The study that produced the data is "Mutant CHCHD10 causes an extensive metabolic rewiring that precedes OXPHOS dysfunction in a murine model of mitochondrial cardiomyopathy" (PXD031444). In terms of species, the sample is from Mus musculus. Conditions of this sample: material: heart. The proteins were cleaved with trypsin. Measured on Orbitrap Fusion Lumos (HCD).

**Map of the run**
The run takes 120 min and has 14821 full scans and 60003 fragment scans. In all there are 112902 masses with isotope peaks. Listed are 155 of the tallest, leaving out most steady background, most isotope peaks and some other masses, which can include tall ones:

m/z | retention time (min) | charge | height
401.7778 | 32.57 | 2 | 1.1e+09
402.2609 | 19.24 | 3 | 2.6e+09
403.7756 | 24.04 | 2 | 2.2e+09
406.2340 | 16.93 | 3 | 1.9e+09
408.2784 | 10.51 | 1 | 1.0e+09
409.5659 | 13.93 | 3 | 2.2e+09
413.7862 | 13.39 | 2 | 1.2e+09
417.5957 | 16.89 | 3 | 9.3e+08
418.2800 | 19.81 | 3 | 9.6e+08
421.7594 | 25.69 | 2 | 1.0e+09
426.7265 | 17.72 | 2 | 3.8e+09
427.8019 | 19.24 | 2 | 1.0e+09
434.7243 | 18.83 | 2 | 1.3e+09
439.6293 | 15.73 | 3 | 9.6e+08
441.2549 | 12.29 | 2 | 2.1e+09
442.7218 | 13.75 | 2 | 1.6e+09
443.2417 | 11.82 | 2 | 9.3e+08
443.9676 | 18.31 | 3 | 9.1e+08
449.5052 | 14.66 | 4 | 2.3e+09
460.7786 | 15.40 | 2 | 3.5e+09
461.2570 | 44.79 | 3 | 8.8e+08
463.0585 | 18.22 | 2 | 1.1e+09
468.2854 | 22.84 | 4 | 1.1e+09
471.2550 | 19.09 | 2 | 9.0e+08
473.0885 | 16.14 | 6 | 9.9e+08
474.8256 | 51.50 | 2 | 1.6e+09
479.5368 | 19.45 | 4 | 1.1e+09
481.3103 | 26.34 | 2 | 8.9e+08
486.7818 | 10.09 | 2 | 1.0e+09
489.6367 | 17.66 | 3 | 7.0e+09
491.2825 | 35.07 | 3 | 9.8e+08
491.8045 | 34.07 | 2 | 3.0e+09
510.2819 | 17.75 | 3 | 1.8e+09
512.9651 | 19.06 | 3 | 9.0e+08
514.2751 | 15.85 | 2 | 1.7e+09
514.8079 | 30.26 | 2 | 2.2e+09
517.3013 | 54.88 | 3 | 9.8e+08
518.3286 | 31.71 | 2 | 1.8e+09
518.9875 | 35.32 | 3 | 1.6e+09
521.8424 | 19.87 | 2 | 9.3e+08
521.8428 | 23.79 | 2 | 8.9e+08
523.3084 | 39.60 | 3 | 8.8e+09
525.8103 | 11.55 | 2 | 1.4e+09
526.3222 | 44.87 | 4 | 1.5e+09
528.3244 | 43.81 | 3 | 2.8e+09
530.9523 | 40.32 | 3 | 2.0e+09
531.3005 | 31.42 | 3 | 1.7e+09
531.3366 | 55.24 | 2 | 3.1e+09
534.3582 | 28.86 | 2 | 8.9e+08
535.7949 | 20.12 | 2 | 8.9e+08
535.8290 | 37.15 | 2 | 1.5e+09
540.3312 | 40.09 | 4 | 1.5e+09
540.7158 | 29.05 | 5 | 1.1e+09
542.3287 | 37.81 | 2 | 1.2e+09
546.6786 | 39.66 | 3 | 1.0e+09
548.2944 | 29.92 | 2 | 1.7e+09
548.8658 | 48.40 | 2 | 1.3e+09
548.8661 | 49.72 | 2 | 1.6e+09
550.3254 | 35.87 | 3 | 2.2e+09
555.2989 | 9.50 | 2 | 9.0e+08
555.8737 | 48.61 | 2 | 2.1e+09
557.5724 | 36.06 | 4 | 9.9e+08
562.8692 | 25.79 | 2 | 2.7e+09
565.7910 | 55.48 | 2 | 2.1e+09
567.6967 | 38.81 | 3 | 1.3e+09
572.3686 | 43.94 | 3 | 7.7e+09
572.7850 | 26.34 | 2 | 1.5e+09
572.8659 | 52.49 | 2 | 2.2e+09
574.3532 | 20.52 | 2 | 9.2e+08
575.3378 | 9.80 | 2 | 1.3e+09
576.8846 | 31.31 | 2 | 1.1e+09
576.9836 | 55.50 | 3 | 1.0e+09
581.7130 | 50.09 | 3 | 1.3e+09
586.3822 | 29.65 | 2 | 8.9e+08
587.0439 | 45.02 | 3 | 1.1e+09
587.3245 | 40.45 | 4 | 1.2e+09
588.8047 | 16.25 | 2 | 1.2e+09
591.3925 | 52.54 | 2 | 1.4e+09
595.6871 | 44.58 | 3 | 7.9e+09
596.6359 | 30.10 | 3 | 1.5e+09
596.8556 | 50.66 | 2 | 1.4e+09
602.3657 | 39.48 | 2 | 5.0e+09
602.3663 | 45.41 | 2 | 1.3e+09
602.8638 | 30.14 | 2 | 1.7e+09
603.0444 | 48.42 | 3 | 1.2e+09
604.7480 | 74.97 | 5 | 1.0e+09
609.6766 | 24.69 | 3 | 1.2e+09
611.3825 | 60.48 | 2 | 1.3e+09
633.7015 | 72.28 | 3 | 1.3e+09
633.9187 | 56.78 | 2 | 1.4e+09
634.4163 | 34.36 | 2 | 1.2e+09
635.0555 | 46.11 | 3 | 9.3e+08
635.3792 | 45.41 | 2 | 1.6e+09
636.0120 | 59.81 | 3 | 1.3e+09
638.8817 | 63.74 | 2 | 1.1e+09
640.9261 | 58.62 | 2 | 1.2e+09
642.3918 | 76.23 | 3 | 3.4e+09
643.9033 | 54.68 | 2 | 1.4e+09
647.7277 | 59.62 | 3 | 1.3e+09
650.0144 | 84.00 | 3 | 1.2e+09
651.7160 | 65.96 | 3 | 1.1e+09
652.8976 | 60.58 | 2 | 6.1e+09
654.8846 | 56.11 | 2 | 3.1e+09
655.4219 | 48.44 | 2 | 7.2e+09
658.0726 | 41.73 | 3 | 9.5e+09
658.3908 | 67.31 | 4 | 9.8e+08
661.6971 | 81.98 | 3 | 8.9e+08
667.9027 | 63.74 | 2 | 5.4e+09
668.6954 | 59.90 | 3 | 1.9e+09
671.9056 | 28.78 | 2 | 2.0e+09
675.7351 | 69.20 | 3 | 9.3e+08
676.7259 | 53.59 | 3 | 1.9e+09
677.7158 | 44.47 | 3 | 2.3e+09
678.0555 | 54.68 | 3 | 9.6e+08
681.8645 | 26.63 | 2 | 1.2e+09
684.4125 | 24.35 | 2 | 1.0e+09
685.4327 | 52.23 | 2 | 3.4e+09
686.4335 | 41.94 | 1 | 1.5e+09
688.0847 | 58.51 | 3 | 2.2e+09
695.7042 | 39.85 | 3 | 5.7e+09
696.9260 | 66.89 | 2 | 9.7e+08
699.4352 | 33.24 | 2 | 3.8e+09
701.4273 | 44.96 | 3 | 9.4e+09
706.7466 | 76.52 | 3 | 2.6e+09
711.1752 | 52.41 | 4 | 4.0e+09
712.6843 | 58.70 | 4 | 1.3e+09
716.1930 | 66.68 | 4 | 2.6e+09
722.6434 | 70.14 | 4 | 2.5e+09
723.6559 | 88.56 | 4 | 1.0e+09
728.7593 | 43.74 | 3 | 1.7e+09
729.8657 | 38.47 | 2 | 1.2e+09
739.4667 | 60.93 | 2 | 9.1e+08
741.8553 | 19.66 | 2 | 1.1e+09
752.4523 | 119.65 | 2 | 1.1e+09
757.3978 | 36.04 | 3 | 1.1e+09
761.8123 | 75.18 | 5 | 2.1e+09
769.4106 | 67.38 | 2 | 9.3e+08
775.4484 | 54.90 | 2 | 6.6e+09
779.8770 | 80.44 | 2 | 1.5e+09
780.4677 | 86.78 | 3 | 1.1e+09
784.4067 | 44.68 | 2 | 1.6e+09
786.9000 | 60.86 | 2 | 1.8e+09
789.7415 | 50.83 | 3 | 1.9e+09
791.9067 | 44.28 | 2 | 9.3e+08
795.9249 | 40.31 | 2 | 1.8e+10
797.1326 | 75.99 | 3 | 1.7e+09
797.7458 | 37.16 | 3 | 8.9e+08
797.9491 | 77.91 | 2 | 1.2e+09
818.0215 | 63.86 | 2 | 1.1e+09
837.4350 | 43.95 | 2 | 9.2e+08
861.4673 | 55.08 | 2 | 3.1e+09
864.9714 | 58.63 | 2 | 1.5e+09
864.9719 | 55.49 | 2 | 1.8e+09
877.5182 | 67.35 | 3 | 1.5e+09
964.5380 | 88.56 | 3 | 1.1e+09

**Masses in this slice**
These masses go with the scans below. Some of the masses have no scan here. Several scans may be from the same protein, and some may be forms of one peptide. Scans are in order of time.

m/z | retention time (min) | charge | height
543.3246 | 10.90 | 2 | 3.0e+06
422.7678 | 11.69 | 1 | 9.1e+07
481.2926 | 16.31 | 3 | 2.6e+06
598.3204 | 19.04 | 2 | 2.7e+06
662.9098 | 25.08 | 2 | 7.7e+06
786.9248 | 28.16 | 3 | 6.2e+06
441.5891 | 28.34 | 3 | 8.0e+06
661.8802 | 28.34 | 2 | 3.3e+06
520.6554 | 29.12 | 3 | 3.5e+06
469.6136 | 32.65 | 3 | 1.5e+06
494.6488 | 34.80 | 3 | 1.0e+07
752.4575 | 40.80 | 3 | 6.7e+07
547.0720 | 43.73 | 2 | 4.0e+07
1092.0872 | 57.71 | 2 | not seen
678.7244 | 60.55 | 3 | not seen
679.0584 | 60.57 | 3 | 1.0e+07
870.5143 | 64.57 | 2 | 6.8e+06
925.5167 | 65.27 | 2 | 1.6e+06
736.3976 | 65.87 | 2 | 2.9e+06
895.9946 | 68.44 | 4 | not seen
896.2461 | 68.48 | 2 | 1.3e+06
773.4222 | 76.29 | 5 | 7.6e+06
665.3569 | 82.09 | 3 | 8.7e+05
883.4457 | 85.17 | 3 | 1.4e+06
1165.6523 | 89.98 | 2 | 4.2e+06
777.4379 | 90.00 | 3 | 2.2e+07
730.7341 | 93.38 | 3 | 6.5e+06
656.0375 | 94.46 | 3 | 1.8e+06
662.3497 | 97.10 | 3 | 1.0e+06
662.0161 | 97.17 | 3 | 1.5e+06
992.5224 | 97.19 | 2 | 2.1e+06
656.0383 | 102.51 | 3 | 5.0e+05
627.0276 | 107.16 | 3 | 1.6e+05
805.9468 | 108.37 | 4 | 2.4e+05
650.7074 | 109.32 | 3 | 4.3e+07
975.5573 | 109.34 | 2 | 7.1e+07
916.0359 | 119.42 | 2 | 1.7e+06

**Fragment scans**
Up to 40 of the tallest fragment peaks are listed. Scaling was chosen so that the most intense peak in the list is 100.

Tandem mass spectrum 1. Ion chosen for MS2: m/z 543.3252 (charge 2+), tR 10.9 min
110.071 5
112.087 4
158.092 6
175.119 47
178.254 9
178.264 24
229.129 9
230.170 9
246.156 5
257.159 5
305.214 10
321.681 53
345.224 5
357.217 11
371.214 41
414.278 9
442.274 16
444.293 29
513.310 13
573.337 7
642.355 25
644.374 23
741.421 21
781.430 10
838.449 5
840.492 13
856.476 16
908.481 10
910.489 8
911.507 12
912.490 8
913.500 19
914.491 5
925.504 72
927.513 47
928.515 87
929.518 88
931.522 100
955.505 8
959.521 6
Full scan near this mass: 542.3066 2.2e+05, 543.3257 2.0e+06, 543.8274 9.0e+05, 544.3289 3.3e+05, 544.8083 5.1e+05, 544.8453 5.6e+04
Likeliest peptide: (tmtpro)-HAEVVAR
Estimated probability: 99%
From: Na(+)/H(+) exchange regulatory cofactor NHE-RF2 (Nherf2, Q9JHL1)
Matched peaks: [(175.119, "y1"), (371.214, "b4++"), (444.293, "y4"), (642.355, "b3"), (644.374, "y6"), (741.421, "b4"), (442.274, "b1"), (840.492, "b5"), (513.310, "b2"), (305.214, "cleaved tag"), (229.129, "y2-NH3"), (414.278, "a1"), (573.337, "y5"), (158.092, "y1-NH3"), (110.071, "H immonium"), (246.156, "y2"), (345.224, "y3"), (112.087, "R-NH3 immonium")]

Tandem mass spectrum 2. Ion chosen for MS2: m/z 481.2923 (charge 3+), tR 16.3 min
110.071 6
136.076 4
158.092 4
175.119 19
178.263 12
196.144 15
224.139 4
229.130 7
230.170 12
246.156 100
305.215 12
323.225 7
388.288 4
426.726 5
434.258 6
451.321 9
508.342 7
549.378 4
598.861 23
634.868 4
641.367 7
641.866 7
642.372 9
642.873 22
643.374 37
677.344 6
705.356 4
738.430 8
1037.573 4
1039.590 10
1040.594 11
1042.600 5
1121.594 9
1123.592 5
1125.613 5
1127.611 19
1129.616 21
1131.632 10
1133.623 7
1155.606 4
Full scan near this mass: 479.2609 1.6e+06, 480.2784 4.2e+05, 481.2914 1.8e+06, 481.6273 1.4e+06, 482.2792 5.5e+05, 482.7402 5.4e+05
Likeliest peptide: (tmtpro)-K(tmtpro)ISGSDAR
Estimated probability: 90%
From: Ribosomal protein S6 kinase alpha-3 (Rps6ka3, P18654)
Matched peaks: [(246.156, "y2"), (598.861, "b6++"), (175.119, "y1"), (305.215, "cleaved tag"), (229.130, "y2-NH3"), (158.092, "y1-NH3"), (705.356, "y7")]

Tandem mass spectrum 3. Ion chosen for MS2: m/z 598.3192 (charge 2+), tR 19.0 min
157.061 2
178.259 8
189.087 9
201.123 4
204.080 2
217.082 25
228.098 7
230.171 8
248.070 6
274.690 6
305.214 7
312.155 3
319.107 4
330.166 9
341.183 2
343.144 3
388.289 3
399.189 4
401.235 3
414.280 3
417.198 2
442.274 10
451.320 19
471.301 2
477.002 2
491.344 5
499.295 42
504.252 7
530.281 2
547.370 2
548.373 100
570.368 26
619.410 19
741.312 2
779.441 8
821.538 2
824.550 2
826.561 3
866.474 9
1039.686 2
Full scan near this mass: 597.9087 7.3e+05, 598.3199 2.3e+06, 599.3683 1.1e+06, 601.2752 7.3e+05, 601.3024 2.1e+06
Likeliest peptide: SELSC(cam)APK(tmtpro)
Estimated probability: 99%
From: Coronin-1C (Coro1c, Q9WUM4)
Matched peaks: [(548.373, "y2"), (217.082, "b2"), (619.410, "y3"), (451.320, "y1"), (330.166, "b3"), (189.087, "a2"), (866.474, "y5"), (779.441, "y4"), (305.214, "cleaved tag"), (248.070, "internal SC(cam)"), (399.189, "b4-H2O"), (201.123, "internal LS"), (319.107, "internal SC(cam)A"), (312.155, "b3-H2O"), (417.198, "b4")]

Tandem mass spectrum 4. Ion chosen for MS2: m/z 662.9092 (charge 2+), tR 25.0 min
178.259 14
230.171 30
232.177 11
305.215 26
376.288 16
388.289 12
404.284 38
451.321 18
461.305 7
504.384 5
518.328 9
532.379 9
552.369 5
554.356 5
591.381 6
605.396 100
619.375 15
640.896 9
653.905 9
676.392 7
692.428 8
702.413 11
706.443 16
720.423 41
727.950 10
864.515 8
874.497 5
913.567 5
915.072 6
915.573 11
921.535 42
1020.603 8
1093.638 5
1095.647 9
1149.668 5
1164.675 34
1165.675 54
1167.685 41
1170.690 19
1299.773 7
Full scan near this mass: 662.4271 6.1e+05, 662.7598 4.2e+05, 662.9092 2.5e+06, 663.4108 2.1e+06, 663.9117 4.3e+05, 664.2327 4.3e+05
Likeliest peptide: (tmtpro)-VGGTTPGK(tmtpro)
Estimated probability: 99%
From: Succinate--CoA ligase [ADP/GDP-forming] subunit alpha, mitochondrial (Suclg1, Q9WUM5)
Matched peaks: [(605.396, "y3"), (921.535, "y7"), (720.423, "b5"), (404.284, "b1"), (305.215, "cleaved tag"), (451.321, "y1"), (706.443, "y4"), (376.288, "a1"), (619.375, "b4"), (702.413, "b5-H2O"), (518.328, "b3"), (653.905, "parent-H2O++"), (864.515, "y6"), (692.428, "a5"), (461.305, "b2"), (591.381, "a4"), (874.497, "b7")]

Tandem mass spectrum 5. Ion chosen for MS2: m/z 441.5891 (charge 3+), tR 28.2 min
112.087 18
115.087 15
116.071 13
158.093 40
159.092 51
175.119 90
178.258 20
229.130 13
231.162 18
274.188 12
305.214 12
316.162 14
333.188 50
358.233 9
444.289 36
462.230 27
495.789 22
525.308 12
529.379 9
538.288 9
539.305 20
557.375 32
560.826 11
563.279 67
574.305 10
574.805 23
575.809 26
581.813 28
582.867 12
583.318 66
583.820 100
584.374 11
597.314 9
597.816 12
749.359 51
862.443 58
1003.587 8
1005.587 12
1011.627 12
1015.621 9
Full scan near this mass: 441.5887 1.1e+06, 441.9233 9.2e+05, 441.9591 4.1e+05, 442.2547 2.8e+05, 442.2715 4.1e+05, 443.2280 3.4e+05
Likeliest peptide: (tmtpro)-RLWTESAR
Estimated probability: 99%
From: Retinol dehydrogenase 13 (Rdh13, Q8CEE7)
Matched peaks: [(175.119, "y1"), (563.279, "y5"), (862.443, "y7"), (749.359, "y6"), (159.092, "W immonium"), (333.188, "y3"), (158.093, "y1-NH3"), (557.375, "b2-NH3"), (462.230, "y4"), (495.789, "b5++"), (539.305, "b6++"), (112.087, "R-NH3 immonium"), (231.162, "b1++"), (316.162, "y3-NH3"), (229.130, "y2-NH3"), (305.214, "cleaved tag")]

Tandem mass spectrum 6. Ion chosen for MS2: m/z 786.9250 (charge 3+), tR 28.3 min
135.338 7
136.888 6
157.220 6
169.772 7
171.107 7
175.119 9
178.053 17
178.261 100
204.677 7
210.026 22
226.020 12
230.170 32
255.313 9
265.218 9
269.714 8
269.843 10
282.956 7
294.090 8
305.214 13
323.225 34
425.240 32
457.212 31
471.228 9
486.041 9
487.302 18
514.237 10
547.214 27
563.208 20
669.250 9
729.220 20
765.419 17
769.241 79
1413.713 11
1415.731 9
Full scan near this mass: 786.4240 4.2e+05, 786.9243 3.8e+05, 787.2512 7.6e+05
Likeliest peptide: unknown

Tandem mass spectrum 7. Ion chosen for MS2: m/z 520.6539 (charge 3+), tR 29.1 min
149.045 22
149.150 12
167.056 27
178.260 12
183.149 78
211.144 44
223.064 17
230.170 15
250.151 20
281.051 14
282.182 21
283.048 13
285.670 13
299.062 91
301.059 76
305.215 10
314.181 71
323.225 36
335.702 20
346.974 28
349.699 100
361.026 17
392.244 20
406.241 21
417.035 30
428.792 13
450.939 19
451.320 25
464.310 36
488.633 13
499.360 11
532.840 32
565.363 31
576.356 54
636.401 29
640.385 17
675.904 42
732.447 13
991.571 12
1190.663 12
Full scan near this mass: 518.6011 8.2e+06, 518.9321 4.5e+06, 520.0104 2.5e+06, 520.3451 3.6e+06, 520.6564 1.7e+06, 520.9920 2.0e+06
Likeliest peptide: (tmtpro)-GHAGAIIAGGK(tmtpro)
Estimated probability: 99%
From: Succinate--CoA ligase [ADP/GDP-forming] subunit alpha, mitochondrial (Suclg1, Q9WUM5)
Matched peaks: [(349.699, "b5++"), (314.181, "b4++"), (565.363, "y3"), (636.401, "y4"), (451.320, "y1"), (406.241, "b6++"), (250.151, "b2++"), (285.670, "b3++"), (305.215, "cleaved tag")]

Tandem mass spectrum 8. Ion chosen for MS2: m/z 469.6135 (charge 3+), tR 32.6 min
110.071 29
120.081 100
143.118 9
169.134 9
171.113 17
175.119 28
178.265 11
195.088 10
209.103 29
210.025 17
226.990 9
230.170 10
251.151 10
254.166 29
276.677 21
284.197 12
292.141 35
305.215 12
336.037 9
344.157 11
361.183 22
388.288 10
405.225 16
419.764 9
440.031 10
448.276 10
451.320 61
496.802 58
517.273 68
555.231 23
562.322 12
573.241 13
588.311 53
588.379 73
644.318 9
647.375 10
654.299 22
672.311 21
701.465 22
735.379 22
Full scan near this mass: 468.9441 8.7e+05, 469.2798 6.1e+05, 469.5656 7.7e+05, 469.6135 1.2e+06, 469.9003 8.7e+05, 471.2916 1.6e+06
Likeliest peptide: IGIMPGHIHK(tmtpro)
Estimated probability: 99%
From: Succinate--CoA ligase [ADP/GDP-forming] subunit alpha, mitochondrial (Suclg1, Q9WUM5)
Matched peaks: [(588.379, "y2"), (451.320, "y1"), (496.802, "y6++"), (292.141, "internal PGH"), (110.071, "H immonium"), (701.465, "y3"), (171.113, "b2"), (405.225, "internal PGHI"), (562.322, "y7++"), (305.215, "cleaved tag"), (284.197, "b3"), (448.276, "y5++"), (647.375, "y9++"), (143.118, "a2"), (419.764, "y4++")]

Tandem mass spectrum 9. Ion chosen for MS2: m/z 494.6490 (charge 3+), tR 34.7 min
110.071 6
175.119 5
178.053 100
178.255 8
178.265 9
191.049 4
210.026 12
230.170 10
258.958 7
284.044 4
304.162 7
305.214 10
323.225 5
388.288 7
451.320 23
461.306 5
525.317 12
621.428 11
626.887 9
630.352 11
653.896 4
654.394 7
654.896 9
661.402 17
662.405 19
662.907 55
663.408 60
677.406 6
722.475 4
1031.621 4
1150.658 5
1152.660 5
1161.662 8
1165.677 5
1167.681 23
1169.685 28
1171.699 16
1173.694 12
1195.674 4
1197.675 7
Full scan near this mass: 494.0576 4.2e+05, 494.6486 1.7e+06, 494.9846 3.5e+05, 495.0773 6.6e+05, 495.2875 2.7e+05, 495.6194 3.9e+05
Likeliest peptide: (tmtpro)-GRELTGLK(tmtpro)
Estimated probability: 90%
From: Lamin-B1 (Lmnb1, P14733)
Matched peaks: [(451.320, "y1"), (630.352, "b3-NH3"), (621.428, "y3"), (305.214, "cleaved tag"), (722.475, "y4"), (1031.621, "b7")]

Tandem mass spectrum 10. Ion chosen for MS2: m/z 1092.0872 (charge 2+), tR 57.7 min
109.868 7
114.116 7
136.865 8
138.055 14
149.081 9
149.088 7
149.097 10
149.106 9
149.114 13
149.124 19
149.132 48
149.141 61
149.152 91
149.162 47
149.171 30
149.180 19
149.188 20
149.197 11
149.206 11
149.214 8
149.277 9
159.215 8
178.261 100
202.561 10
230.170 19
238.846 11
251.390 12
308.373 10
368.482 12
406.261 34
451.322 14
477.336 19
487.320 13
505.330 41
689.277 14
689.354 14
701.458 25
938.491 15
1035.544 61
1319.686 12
Likeliest peptide: (tmtpro)-TVPVWSSSPPTC(cam)EK(tmtpro)
Estimated probability: 90%
From: C4b-binding protein (C4bpa, P08607)
Matched peaks: [(1035.544, "y6"), (505.330, "b2"), (406.261, "b1"), (701.458, "b4"), (477.336, "a2"), (938.491, "y5"), (451.322, "y1"), (487.320, "b2-H2O")]

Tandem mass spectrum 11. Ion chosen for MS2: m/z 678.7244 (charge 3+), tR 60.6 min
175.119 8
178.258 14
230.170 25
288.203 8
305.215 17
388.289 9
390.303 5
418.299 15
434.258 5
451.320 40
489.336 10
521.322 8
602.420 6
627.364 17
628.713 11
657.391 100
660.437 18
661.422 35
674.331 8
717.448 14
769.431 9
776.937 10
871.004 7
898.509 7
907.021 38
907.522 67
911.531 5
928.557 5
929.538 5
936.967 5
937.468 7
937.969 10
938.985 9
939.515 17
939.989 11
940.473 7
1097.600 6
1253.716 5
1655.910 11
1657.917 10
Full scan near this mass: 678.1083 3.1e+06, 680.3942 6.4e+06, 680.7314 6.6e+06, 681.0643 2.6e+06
Likeliest peptide: (tmtpro)-LALDM(ox)EISAYRK(tmtpro)
Estimated probability: 99%
From: Lamin-B1 (Lmnb1, P14733) (or a close relative)
Matched peaks: [(657.391, "parent-CH4SO+++"), (451.320, "y1"), (305.215, "cleaved tag"), (418.299, "b1"), (717.448, "b4"), (489.336, "b2"), (521.322, "y6++"), (602.420, "b3"), (390.303, "a1"), (911.531, "y5-NH3"), (1253.716, "y8-CH4SO"), (928.557, "y5")]

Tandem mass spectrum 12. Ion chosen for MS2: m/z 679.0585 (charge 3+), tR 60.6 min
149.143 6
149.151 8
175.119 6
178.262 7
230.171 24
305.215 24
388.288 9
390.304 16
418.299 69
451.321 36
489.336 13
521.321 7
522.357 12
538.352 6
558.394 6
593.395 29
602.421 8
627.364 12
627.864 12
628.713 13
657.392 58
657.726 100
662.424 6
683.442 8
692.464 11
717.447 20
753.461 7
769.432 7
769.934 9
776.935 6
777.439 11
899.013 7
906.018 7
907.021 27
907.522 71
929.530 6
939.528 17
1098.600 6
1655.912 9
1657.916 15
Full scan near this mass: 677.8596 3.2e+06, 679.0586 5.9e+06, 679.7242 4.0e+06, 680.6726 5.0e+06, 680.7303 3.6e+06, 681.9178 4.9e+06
Likeliest peptide: (tmtpro)-LALDM(ox)EISAYRK(tmtpro) isolated at M+1
Estimated probability: 99%
From: Lamin-B1 (Lmnb1, P14733) (or a close relative)
Matched peaks: [(657.726, "parent-CH4SO+++ isotope"), (418.299, "b1"), (657.392, "parent-CH4SO+++"), (451.321, "y1"), (305.215, "cleaved tag"), (717.447, "b4"), (390.304, "a1"), (489.336, "b2"), (602.421, "b3"), (753.461, "y3-NH3"), (521.321, "y6++"), (929.530, "b6-CH4SO")]

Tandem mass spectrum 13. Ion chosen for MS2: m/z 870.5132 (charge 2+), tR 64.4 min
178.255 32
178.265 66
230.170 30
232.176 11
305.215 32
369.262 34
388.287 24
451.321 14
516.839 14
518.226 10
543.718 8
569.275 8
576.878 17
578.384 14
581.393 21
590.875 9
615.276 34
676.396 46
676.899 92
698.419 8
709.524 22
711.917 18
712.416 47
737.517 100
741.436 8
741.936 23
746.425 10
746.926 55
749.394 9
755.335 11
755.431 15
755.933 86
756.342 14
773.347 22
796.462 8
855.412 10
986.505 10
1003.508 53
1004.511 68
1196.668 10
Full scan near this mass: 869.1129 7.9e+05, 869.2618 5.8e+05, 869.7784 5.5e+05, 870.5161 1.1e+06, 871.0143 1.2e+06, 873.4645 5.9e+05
Likeliest peptide: none found

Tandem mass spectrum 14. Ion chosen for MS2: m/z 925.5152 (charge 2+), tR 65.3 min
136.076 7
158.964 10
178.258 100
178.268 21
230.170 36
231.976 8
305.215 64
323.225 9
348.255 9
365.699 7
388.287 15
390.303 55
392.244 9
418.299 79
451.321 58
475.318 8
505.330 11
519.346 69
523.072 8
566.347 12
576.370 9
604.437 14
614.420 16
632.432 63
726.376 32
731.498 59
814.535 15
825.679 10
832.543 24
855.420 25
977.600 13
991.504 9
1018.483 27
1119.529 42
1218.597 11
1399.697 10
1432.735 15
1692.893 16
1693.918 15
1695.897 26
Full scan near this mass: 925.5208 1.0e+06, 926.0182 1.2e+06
Likeliest peptide: (tmtpro)-ITLVTYEC(cam)DK(tmtpro)
Estimated probability: 99%
From: C4b-binding protein (C4bpa, P08607)
Matched peaks: [(418.299, "b1"), (519.346, "b2"), (305.215, "cleaved tag"), (632.432, "b3"), (731.498, "b4"), (451.321, "y1"), (390.303, "a1"), (1119.529, "y6"), (726.376, "y3"), (1018.483, "y5"), (855.420, "y4"), (832.543, "b5"), (614.420, "b3-H2O"), (814.535, "b5-H2O"), (1432.735, "y9"), (604.437, "a3"), (977.600, "b6-H2O"), (566.347, "y2"), (1218.597, "y7"), (1399.697, "b9"), (136.076, "Y immonium")]

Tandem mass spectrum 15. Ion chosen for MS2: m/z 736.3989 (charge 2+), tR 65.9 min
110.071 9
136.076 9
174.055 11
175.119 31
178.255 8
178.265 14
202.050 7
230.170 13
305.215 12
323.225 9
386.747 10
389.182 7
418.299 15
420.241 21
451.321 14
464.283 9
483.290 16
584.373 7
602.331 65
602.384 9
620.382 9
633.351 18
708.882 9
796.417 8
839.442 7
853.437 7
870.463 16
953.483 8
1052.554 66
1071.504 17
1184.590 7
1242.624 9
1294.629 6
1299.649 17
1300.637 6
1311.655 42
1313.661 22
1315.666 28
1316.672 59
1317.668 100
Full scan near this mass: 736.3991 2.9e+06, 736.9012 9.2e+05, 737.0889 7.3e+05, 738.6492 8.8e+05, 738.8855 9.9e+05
Likeliest peptide: (tmtpro)-DVNYGW(diox)LIR
Estimated probability: 90%
From: Cytochrome b (Mt-Cyb, P00158)
Matched peaks: [(1052.554, "y8"), (602.331, "y4-NH3"), (175.119, "y1"), (420.241, "b1"), (633.351, "b3"), (1071.504, "b6"), (305.215, "cleaved tag"), (136.076, "Y immonium"), (953.483, "y7"), (796.417, "b4"), (1184.590, "b7"), (839.442, "y6"), (389.182, "internal GW(diox)L"), (853.437, "b5")]

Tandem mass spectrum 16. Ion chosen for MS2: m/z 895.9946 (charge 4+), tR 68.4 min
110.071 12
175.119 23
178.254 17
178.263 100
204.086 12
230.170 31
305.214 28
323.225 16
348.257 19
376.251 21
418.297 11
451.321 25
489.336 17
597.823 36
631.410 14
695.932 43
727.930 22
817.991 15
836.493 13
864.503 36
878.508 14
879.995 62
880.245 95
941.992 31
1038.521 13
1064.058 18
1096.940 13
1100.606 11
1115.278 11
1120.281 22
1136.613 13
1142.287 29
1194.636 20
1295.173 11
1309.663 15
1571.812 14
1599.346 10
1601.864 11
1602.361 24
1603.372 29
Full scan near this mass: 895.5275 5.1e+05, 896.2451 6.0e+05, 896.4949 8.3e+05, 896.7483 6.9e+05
Likeliest peptide: (tmtpro)-ALM(ox)TVGK(tmtpro)EPFPTIYVDSQK(tmtpro)ENER
Estimated probability: 90%
From: Asparagine--tRNA ligase, cytoplasmic (Nars1, Q8BP47)
Matched peaks: [(880.245, "parent-CH4SO++++ isotope"), (879.995, "parent-CH4SO++++"), (597.823, "y7++"), (941.992, "y13++"), (1603.372, "y22++"), (305.214, "cleaved tag"), (175.119, "y1"), (727.930, "b8++"), (376.251, "b1"), (1194.636, "y7"), (348.257, "a1"), (1064.058, "y15++"), (489.336, "b2"), (1309.663, "y8"), (1571.812, "y10"), (836.493, "b5")]

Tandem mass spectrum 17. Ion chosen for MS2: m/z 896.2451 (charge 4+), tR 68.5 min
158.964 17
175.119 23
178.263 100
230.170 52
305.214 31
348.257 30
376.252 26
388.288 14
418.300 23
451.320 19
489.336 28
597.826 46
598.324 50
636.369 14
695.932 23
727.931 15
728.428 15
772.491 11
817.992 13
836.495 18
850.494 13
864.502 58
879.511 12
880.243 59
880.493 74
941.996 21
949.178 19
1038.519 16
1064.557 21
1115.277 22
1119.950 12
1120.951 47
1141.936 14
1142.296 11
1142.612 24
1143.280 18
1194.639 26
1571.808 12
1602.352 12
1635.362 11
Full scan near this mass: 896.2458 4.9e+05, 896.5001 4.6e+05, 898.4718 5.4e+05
Likeliest peptide: (tmtpro)-ALM(ox)TVGK(tmtpro)EPFPTIYVDSQK(tmtpro)ENER isolated at M+1
Estimated probability: 90%
From: Asparagine--tRNA ligase, cytoplasmic (Nars1, Q8BP47)
Matched peaks: [(598.324, "y7++ isotope"), (597.826, "y7++"), (305.214, "cleaved tag"), (348.257, "a1"), (489.336, "b2"), (376.252, "b1"), (1194.639, "y7"), (175.119, "y1"), (941.996, "y13++"), (836.495, "b5"), (728.428, "b8++ isotope"), (727.931, "b8++"), (636.369, "b3"), (1571.808, "y10"), (772.491, "b5-CH4SO")]

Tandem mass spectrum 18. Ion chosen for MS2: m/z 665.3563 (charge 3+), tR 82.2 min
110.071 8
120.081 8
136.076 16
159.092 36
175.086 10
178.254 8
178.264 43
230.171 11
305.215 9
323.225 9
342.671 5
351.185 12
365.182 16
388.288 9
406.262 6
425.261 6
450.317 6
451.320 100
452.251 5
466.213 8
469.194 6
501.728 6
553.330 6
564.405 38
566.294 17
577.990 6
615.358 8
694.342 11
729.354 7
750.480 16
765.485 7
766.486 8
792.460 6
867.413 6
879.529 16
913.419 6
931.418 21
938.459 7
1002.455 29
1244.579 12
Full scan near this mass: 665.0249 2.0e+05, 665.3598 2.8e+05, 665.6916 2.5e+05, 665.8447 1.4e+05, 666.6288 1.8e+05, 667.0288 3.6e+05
Likeliest peptide: (tmtpro)-M(ox)NYSDAIEWLK(tmtpro)
Estimated probability: 99%
From: Asparagine--tRNA ligase, cytoplasmic (Nars1, Q8BP47)
Matched peaks: [(451.320, "y1"), (564.405, "y2"), (159.092, "W immonium"), (1002.455, "b6"), (931.418, "b5"), (566.294, "b2"), (136.076, "Y immonium"), (750.480, "y3"), (879.529, "y4"), (1244.579, "b8"), (305.215, "cleaved tag"), (729.354, "b3"), (938.459, "b6-CH4SO"), (867.413, "b5-CH4SO"), (452.251, "b1")]

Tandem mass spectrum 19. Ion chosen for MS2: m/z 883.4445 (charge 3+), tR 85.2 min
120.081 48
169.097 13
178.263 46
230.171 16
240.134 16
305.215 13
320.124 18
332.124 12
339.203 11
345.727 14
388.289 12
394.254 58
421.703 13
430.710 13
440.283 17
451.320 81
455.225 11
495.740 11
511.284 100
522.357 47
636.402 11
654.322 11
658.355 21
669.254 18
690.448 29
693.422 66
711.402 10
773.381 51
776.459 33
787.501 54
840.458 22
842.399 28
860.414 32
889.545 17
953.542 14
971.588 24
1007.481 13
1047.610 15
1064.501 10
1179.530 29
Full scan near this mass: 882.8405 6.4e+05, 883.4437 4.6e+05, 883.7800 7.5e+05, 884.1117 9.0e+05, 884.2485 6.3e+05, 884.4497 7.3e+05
Likeliest peptide: none found

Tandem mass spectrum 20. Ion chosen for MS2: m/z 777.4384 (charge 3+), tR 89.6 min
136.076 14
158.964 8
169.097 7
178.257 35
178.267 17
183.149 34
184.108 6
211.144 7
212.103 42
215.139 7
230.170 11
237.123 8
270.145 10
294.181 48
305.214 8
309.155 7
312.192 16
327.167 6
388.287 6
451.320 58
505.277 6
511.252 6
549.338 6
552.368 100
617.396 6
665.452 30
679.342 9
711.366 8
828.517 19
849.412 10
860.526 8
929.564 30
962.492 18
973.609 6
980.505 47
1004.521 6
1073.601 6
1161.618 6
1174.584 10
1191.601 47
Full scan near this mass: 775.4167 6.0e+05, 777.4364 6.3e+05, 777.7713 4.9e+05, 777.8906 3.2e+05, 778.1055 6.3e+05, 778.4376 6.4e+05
Likeliest peptide: TPAPSPQTSLPNPITYLTK(tmtpro)
Estimated probability: 99%
From: NADH dehydrogenase [ubiquinone] 1 beta subcomplex subunit 10 (Ndufb10, Q9DCS9)
Matched peaks: [(552.368, "y2"), (451.320, "y1"), (294.181, "internal PIT-H2O"), (980.505, "b10"), (1191.601, "b12"), (212.103, "internal PN"), (183.149, "internal LP-CO"), (665.452, "y3"), (929.564, "y5"), (828.517, "y4"), (962.492, "b10-H2O"), (312.192, "internal PIT"), (136.076, "Y immonium"), (270.145, "b3"), (849.412, "b9-H2O"), (1174.584, "b12-NH3"), (679.342, "b7"), (305.214, "cleaved tag"), (169.097, "internal PA"), (309.155, "internal PNP"), (215.139, "internal IT"), (211.144, "internal LP"), (184.108, "internal PN-CO"), (511.252, "internal PSPQT"), (327.167, "internal PQT")]

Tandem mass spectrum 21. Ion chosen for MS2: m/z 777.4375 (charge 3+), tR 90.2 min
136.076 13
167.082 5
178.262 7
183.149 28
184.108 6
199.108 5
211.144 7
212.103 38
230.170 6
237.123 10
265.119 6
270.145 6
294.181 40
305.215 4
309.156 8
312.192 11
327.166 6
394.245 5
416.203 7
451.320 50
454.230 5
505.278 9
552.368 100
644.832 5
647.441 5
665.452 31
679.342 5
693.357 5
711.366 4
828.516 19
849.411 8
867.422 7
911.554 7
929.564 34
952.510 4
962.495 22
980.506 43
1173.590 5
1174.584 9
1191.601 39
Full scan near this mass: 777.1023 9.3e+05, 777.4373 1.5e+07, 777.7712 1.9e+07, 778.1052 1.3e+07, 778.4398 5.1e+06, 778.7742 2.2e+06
Same precursor as scan 20. The peaks in common include that scan's b7, b10, b12, y1, y2, y3, y4 and y5.
Likeliest peptide: TPAPSPQTSLPNPITYLTK(tmtpro)
Estimated probability: 99%
From: NADH dehydrogenase [ubiquinone] 1 beta subcomplex subunit 10 (Ndufb10, Q9DCS9)
Matched peaks: [(552.368, "y2"), (451.320, "y1"), (980.506, "b10"), (294.181, "internal PIT-H2O"), (1191.601, "b12"), (212.103, "internal PN"), (929.564, "y5"), (665.452, "y3"), (183.149, "internal LP-CO"), (962.495, "b10-H2O"), (828.516, "y4"), (136.076, "Y immonium"), (312.192, "internal PIT"), (237.123, "internal TY-CO"), (1174.584, "b12-NH3"), (849.411, "b9-H2O"), (309.156, "internal PNP"), (211.144, "internal LP"), (911.554, "y5-H2O"), (867.422, "b9"), (265.119, "internal TY"), (184.108, "internal PN-CO"), (270.145, "b3"), (327.166, "internal PQT"), (1173.590, "b12-H2O"), (647.441, "y3-H2O"), (679.342, "b7"), (454.230, "b5"), (199.108, "b2"), (305.215, "cleaved tag"), (952.510, "a10")]

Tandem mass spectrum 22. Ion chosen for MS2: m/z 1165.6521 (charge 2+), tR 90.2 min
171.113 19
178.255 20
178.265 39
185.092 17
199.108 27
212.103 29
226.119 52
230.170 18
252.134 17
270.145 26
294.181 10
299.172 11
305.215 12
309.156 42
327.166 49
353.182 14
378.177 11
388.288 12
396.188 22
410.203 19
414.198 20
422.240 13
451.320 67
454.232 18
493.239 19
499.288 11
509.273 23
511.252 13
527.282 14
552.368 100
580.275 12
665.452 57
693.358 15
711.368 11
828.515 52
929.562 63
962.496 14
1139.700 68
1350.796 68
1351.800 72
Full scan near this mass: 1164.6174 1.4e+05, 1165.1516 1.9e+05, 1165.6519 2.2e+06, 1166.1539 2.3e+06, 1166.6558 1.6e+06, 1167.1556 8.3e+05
The same neutral mass as scan 21, in a different charge state and at about the same time. Recurring here: that scan's b2, b3, b5, y1, y2, y3, y4 and y5.
Likeliest peptide: TPAPSPQTSLPNPITYLTK(tmtpro)
Estimated probability: 99%
From: NADH dehydrogenase [ubiquinone] 1 beta subcomplex subunit 10 (Ndufb10, Q9DCS9)
Matched peaks: [(552.368, "y2"), (1351.800, "y9 isotope"), (1350.796, "y9"), (1139.700, "y7"), (451.320, "y1"), (929.562, "y5"), (665.452, "y3"), (226.119, "internal PQ"), (828.515, "y4"), (327.166, "internal PQT"), (309.156, "internal PNP"), (212.103, "internal PN"), (199.108, "b2"), (270.145, "b3"), (414.198, "internal SPQT"), (171.113, "a2"), (410.203, "internal PSPQ"), (454.232, "b5"), (185.092, "internal PS"), (252.134, "b3-H2O"), (527.282, "internal PQTSL"), (962.496, "b10-H2O"), (353.182, "internal PAPS"), (422.240, "internal LPNP"), (511.252, "internal PSPQT"), (305.215, "cleaved tag")]

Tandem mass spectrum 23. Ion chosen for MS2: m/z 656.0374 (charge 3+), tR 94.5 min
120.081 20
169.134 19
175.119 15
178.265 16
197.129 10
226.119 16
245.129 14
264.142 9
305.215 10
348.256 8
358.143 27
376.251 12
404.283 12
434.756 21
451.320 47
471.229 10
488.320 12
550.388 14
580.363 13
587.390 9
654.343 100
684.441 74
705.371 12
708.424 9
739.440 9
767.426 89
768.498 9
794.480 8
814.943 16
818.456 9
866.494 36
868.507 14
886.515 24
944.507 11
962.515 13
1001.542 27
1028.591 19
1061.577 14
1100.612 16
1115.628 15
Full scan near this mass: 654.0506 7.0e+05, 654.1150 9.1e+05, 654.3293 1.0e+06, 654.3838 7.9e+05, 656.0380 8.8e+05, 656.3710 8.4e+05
Likeliest peptide: (tmtpro)-AYDLVVDW(ox)PVTLVR
Estimated probability: 90%
From: NADH dehydrogenase [ubiquinone] 1 beta subcomplex subunit 10 (Ndufb10, Q9DCS9)
Matched peaks: [(654.343, "b3"), (767.426, "b4"), (684.441, "y6"), (866.494, "b5"), (1001.542, "y8"), (886.515, "y7"), (434.756, "y7-H2O++"), (169.134, "internal PV-CO"), (1100.612, "y9"), (175.119, "y1"), (868.507, "y7-H2O"), (488.320, "y4"), (376.251, "b1"), (197.129, "internal PV"), (305.215, "cleaved tag"), (587.390, "y5"), (348.256, "a1")]

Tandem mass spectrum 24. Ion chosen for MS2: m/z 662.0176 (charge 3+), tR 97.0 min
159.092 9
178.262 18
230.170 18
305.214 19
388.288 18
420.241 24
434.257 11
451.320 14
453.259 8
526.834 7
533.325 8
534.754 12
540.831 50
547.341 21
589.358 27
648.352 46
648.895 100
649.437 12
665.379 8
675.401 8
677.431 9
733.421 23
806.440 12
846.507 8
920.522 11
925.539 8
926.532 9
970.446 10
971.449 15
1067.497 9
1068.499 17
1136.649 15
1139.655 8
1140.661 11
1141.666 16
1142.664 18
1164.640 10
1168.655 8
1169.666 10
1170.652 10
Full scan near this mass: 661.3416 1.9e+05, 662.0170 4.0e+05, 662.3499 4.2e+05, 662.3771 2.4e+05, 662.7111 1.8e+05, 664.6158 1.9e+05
Likeliest peptide: (tmtpro)-EIWLAPPQFYEMR
Estimated probability: 90%
From: Acyl-coenzyme A diphosphatase NUDT19 (Nudt19, P11930)
Matched peaks: [(733.421, "b3"), (547.341, "b2"), (305.214, "cleaved tag"), (434.257, "b1"), (970.446, "y7"), (159.092, "W immonium"), (1067.497, "y8"), (846.507, "b4")]

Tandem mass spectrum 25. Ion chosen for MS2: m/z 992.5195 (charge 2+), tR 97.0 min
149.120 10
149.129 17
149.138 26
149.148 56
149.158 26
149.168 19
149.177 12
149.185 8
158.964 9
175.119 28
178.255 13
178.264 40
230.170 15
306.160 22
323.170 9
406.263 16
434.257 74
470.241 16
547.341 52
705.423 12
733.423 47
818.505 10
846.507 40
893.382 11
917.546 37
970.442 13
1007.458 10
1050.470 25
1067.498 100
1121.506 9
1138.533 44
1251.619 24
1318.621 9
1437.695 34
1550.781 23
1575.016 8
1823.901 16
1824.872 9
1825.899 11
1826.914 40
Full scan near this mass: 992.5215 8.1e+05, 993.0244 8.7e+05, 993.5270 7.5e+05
Same neutral mass as scan 24, at another charge and at about the same time. Recurring here: that scan's b1, b2, b3, b4, y7 and y8.
Likeliest peptide: (tmtpro)-EIWLAPPQFYEMR
Estimated probability: 99%
From: Acyl-coenzyme A diphosphatase NUDT19 (Nudt19, P11930)
Matched peaks: [(1067.498, "y8"), (434.257, "b1"), (547.341, "b2"), (733.423, "b3"), (1138.533, "y9"), (846.507, "b4"), (917.546, "b5"), (1437.695, "y11"), (175.119, "y1"), (1050.470, "y8-NH3"), (1251.619, "y10"), (1550.781, "y12"), (306.160, "y2"), (470.241, "internal PPQF"), (406.263, "a1"), (970.442, "y7"), (705.423, "a3"), (818.505, "a4"), (1121.506, "y9-NH3"), (323.170, "internal PPQ")]

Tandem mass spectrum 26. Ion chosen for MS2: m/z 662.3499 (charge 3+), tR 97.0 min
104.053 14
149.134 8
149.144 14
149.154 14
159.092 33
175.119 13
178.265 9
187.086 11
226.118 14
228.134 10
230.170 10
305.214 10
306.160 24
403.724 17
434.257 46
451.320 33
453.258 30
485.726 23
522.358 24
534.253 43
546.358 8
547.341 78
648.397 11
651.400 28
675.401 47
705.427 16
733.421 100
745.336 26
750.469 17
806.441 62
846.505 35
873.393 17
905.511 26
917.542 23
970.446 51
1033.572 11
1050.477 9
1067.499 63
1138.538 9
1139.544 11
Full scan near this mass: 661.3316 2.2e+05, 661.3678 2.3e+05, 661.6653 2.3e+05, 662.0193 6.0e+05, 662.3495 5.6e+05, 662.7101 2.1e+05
Likeliest peptide: (tmtpro)-EIWLAPPQFYEMR isolated at M+1
Estimated probability: 99%
From: Acyl-coenzyme A diphosphatase NUDT19 (Nudt19, P11930)
Matched peaks: [(733.421, "b3"), (547.341, "b2"), (1067.499, "y8"), (970.446, "y7"), (434.257, "b1"), (534.253, "y8++"), (846.505, "b4"), (159.092, "W immonium"), (745.336, "y5"), (306.160, "y2"), (917.542, "b5"), (485.726, "y7++"), (873.393, "y6"), (705.427, "a3"), (226.118, "internal PQ"), (104.053, "M immonium"), (175.119, "y1"), (1139.544, "y9 isotope"), (305.214, "cleaved tag"), (1138.538, "y9"), (1050.477, "y8-NH3")]

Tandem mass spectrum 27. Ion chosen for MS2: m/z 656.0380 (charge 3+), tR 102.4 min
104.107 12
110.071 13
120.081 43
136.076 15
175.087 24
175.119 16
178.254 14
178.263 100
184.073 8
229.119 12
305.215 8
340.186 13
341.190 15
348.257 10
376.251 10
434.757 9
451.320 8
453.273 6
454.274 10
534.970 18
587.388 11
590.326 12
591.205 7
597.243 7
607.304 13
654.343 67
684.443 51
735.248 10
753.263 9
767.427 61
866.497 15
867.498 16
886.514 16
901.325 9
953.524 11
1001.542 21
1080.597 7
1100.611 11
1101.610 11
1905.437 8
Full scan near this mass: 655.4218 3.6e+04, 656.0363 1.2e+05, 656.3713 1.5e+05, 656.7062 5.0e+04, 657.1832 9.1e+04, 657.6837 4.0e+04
The same precursor as scan 23, but 8 min later. Recurring here: that scan's b4, b5, y1, y5, y6, y7, y8 and y9.
Likeliest peptide: (tmtpro)-AYDLVVDW(ox)PVTLVR
Estimated probability: 75%
From: NADH dehydrogenase [ubiquinone] 1 beta subcomplex subunit 10 (Ndufb10, Q9DCS9), if the peptide is right
Matched peaks: [(654.343, "b3"), (767.427, "b4"), (684.443, "y6"), (1001.542, "y8"), (886.514, "y7"), (175.119, "y1"), (867.498, "b5 isotope"), (136.076, "Y immonium"), (866.497, "b5"), (229.119, "internal DL"), (587.388, "y5"), (1101.610, "y9 isotope"), (1100.611, "y9"), (376.251, "b1"), (348.257, "a1"), (434.757, "y7-H2O++"), (305.215, "cleaved tag"), (1080.597, "b7")]

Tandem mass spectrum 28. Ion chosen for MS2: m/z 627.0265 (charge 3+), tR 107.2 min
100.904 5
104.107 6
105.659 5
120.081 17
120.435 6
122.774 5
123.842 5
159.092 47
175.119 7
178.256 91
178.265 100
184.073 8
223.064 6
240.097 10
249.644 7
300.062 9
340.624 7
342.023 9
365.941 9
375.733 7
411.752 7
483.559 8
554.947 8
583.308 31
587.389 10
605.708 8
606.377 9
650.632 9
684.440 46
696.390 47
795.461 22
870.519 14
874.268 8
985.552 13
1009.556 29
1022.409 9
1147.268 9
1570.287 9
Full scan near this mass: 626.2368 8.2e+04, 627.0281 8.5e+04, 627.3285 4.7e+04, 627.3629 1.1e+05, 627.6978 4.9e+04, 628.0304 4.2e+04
Relative to scan 23, the neutral mass is about 87.03 Da lighter. The peaks in common include scan 23's y1, y5 and y6.
Likeliest peptide: (tmtpro)-YDLVVDWPVTLVR
Estimated probability: 99%
From: NADH dehydrogenase [ubiquinone] 1 beta subcomplex subunit 10 (Ndufb10, Q9DCS9)
Matched peaks: [(696.390, "b3"), (159.092, "W immonium"), (684.440, "y6"), (583.308, "b2"), (1009.556, "b6"), (795.461, "b4"), (870.519, "y7"), (985.552, "y8"), (587.389, "y5"), (175.119, "y1")]

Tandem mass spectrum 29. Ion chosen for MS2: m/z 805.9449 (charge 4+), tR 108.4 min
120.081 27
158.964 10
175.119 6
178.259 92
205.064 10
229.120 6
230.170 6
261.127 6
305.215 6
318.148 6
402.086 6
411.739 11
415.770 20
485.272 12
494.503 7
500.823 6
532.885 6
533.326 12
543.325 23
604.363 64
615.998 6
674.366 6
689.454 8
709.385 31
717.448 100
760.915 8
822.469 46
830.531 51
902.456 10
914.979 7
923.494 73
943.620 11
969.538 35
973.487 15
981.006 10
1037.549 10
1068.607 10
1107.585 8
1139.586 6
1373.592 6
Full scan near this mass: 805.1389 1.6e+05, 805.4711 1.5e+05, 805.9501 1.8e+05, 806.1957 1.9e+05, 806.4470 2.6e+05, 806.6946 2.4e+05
Likeliest peptide: (tmtpro)-DLAILLGM(ox)LDPVEK(tmtpro)DANNMPVTAR
Estimated probability: 99%
From: Peroxiredoxin-6 (Prdx6, Q6A0D0)
Matched peaks: [(717.448, "b4"), (923.494, "y14++"), (604.363, "b3"), (830.531, "b5"), (543.325, "y5"), (973.487, "y9"), (533.326, "b2"), (943.620, "b6"), (1037.549, "y16++"), (205.064, "internal GM(ox)"), (902.456, "y8"), (981.006, "y15++"), (1107.585, "y18-CH4SO++"), (760.915, "y11++"), (689.454, "a4"), (914.979, "y14-NH3++"), (261.127, "internal M(ox)L"), (305.215, "cleaved tag"), (615.998, "y14+++"), (175.119, "y1"), (318.148, "internal LGM(ox)"), (229.120, "internal LD"), (674.366, "y6"), (1139.586, "y18++")]

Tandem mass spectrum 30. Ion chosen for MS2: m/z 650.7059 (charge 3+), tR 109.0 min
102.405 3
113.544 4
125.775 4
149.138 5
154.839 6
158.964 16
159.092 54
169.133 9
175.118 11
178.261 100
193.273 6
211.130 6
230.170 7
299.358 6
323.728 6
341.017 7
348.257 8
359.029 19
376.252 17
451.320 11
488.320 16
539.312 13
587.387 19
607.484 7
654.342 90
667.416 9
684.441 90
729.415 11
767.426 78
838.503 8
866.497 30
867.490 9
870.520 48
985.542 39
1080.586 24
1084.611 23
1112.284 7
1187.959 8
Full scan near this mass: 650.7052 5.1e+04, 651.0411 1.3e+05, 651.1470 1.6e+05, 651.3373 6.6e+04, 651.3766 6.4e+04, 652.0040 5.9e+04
Against scan 23, the neutral mass is about 15.99 Da lighter. The peaks in common include that scan's b1, b3, b4, b5, y1, y4, y5 and y6. Shifted by that mass: that scan's y7 to 870.520, y8 to 985.542, y9 to 1084.611.
Likeliest peptide: (tmtpro)-AYDLVVDWPVTLVR
Estimated probability: 99%
From: NADH dehydrogenase [ubiquinone] 1 beta subcomplex subunit 10 (Ndufb10, Q9DCS9)
Matched peaks: [(684.441, "y6"), (654.342, "b3"), (767.426, "b4"), (159.092, "W immonium"), (870.520, "y7"), (985.542, "y8"), (866.497, "b5"), (1080.586, "b7"), (1084.611, "y9"), (587.387, "y5"), (376.252, "b1"), (488.320, "y4"), (539.312, "b2"), (175.118, "y1"), (667.416, "y6-NH3"), (838.503, "a5"), (348.257, "a1")]

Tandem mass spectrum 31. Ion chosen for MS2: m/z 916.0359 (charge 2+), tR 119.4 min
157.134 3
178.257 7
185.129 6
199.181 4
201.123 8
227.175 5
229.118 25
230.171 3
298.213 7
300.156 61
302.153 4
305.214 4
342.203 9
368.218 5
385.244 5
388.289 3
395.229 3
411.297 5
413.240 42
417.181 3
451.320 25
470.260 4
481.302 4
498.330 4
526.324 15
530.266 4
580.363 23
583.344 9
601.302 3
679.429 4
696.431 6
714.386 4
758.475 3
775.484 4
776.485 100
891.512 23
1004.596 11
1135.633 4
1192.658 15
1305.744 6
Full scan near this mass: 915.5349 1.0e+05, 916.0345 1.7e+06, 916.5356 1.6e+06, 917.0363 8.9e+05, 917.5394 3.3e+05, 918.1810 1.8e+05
Likeliest peptide: DLAILLGMLDPVEK(tmtpro)
Estimated probability: 99%
From: Peroxiredoxin-6 (Prdx6, Q6A0D0)
Matched peaks: [(776.485, "y4"), (300.156, "b3"), (413.240, "b4"), (451.320, "y1"), (229.118, "b2"), (580.363, "y2"), (891.512, "y5"), (1192.658, "y8"), (526.324, "b5"), (1004.596, "y6"), (201.123, "a2"), (298.213, "internal LAI"), (696.431, "b7"), (1305.744, "y9"), (185.129, "internal LA"), (385.244, "a4"), (227.175, "internal IL"), (411.297, "internal LAIL"), (679.429, "y3"), (1135.633, "y7"), (498.330, "a5"), (302.153, "internal LGM"), (305.214, "cleaved tag"), (199.181, "internal IL-CO"), (417.181, "internal GMLD"), (157.134, "internal LA-CO"), (758.475, "y4-H2O"), (395.229, "b4-H2O")]

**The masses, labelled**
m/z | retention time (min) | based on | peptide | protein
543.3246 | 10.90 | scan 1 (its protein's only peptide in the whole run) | (tmtpro)-HAEVVAR | Nherf2 (rests on one peptide)
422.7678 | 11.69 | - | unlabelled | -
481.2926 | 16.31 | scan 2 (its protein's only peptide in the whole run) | (tmtpro)-K(tmtpro)ISGSDAR | Rps6ka3 (rests on one peptide)
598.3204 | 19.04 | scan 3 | SELSC(cam)APK(tmtpro) | Coro1c
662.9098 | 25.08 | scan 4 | (tmtpro)-VGGTTPGK(tmtpro) | Suclg1
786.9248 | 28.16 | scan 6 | unlabelled | -
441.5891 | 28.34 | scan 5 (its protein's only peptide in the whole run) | (tmtpro)-RLWTESAR | Rdh13 (rests on one peptide)
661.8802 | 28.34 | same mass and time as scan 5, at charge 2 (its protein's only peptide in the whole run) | (tmtpro)-RLWTESAR | Rdh13 (rests on one peptide)
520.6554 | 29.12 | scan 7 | (tmtpro)-GHAGAIIAGGK(tmtpro) | Suclg1
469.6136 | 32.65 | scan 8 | IGIMPGHIHK(tmtpro) | Suclg1
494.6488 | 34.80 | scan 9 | (tmtpro)-GRELTGLK(tmtpro) | Lmnb1
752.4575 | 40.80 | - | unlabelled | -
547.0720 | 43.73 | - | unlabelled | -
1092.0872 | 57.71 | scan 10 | (tmtpro)-TVPVWSSSPPTC(cam)EK(tmtpro) | C4bpa
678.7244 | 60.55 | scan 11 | (tmtpro)-LALDM(ox)EISAYRK(tmtpro) | Lmnb1 (or a close relative)
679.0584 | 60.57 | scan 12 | (tmtpro)-LALDM(ox)EISAYRK(tmtpro) isolated at M+1 | Lmnb1 (or a close relative)
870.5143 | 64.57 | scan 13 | unlabelled | -
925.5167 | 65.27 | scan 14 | (tmtpro)-ITLVTYEC(cam)DK(tmtpro) | C4bpa
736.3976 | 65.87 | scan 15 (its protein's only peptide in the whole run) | (tmtpro)-DVNYGW(diox)LIR | Mt-Cyb (rests on one peptide)
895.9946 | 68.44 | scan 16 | (tmtpro)-ALM(ox)TVGK(tmtpro)EPFPTIYVDSQK(tmtpro)ENER | Nars1
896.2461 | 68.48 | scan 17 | (tmtpro)-ALM(ox)TVGK(tmtpro)EPFPTIYVDSQK(tmtpro)ENER isolated at M+1 | Nars1
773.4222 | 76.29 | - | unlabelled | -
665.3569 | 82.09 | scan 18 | (tmtpro)-M(ox)NYSDAIEWLK(tmtpro) | Nars1
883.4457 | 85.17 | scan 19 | unlabelled | -
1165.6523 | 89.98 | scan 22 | TPAPSPQTSLPNPITYLTK(tmtpro) | Ndufb10
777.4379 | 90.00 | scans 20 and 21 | TPAPSPQTSLPNPITYLTK(tmtpro) | Ndufb10
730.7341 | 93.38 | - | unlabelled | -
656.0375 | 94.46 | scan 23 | (tmtpro)-AYDLVVDW(ox)PVTLVR | Ndufb10
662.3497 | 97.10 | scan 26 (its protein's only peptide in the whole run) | (tmtpro)-EIWLAPPQFYEMR isolated at M+1 | Nudt19 (rests on one peptide)
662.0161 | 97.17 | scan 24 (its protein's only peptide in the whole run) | (tmtpro)-EIWLAPPQFYEMR | Nudt19 (rests on one peptide)
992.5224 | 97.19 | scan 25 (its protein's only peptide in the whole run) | (tmtpro)-EIWLAPPQFYEMR | Nudt19 (rests on one peptide)
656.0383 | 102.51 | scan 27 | (tmtpro)-AYDLVVDW(ox)PVTLVR (uncertain) | Ndufb10, if the peptide is right
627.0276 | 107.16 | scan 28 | (tmtpro)-YDLVVDWPVTLVR | Ndufb10
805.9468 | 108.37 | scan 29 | (tmtpro)-DLAILLGM(ox)LDPVEK(tmtpro)DANNMPVTAR | Prdx6
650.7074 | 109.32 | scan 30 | (tmtpro)-AYDLVVDWPVTLVR | Ndufb10
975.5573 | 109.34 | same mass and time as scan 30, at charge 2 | (tmtpro)-AYDLVVDWPVTLVR | Ndufb10
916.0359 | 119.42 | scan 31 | DLAILLGMLDPVEK(tmtpro) | Prdx6

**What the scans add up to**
- Scans 4, 7 and 8: 3 peptides of Succinate--CoA ligase [ADP/GDP-forming] subunit alpha, mitochondrial (Suclg1, Q9WUM5). These scans cover residues 83-90, 183-192 and 298-308 of its 346 residues.
- Scans 9, 11 and 12: 2 peptides of Lamin-B1 (Lmnb1, P14733). These scans cover residues 73-80 and 369-380 of its 588 residues. 1 of the peptides could also come from a close relative.
- Scans 10 and 14: 2 peptides of C4b-binding protein (C4bpa, P08607). These scans cover residues 229-242 and 322-331 of its 469 residues.
- Scans 16, 17 and 18: 2 peptides of Asparagine--tRNA ligase, cytoplasmic (Nars1, Q8BP47). These scans cover residues 43-65 and 402-412 of its 559 residues.
- Scans 20, 21, 22, 23, 28 and 30: 3 peptides of NADH dehydrogenase [ubiquinone] 1 beta subcomplex subunit 10 (Ndufb10, Q9DCS9). These scans cover residues 17-49 of its 176 residues. Scan 27 may belong here too.
- Scans 29 and 31: 2 peptides of Peroxiredoxin-6 (Prdx6, Q6A0D0). These scans cover residues 112-135 of its 227 residues.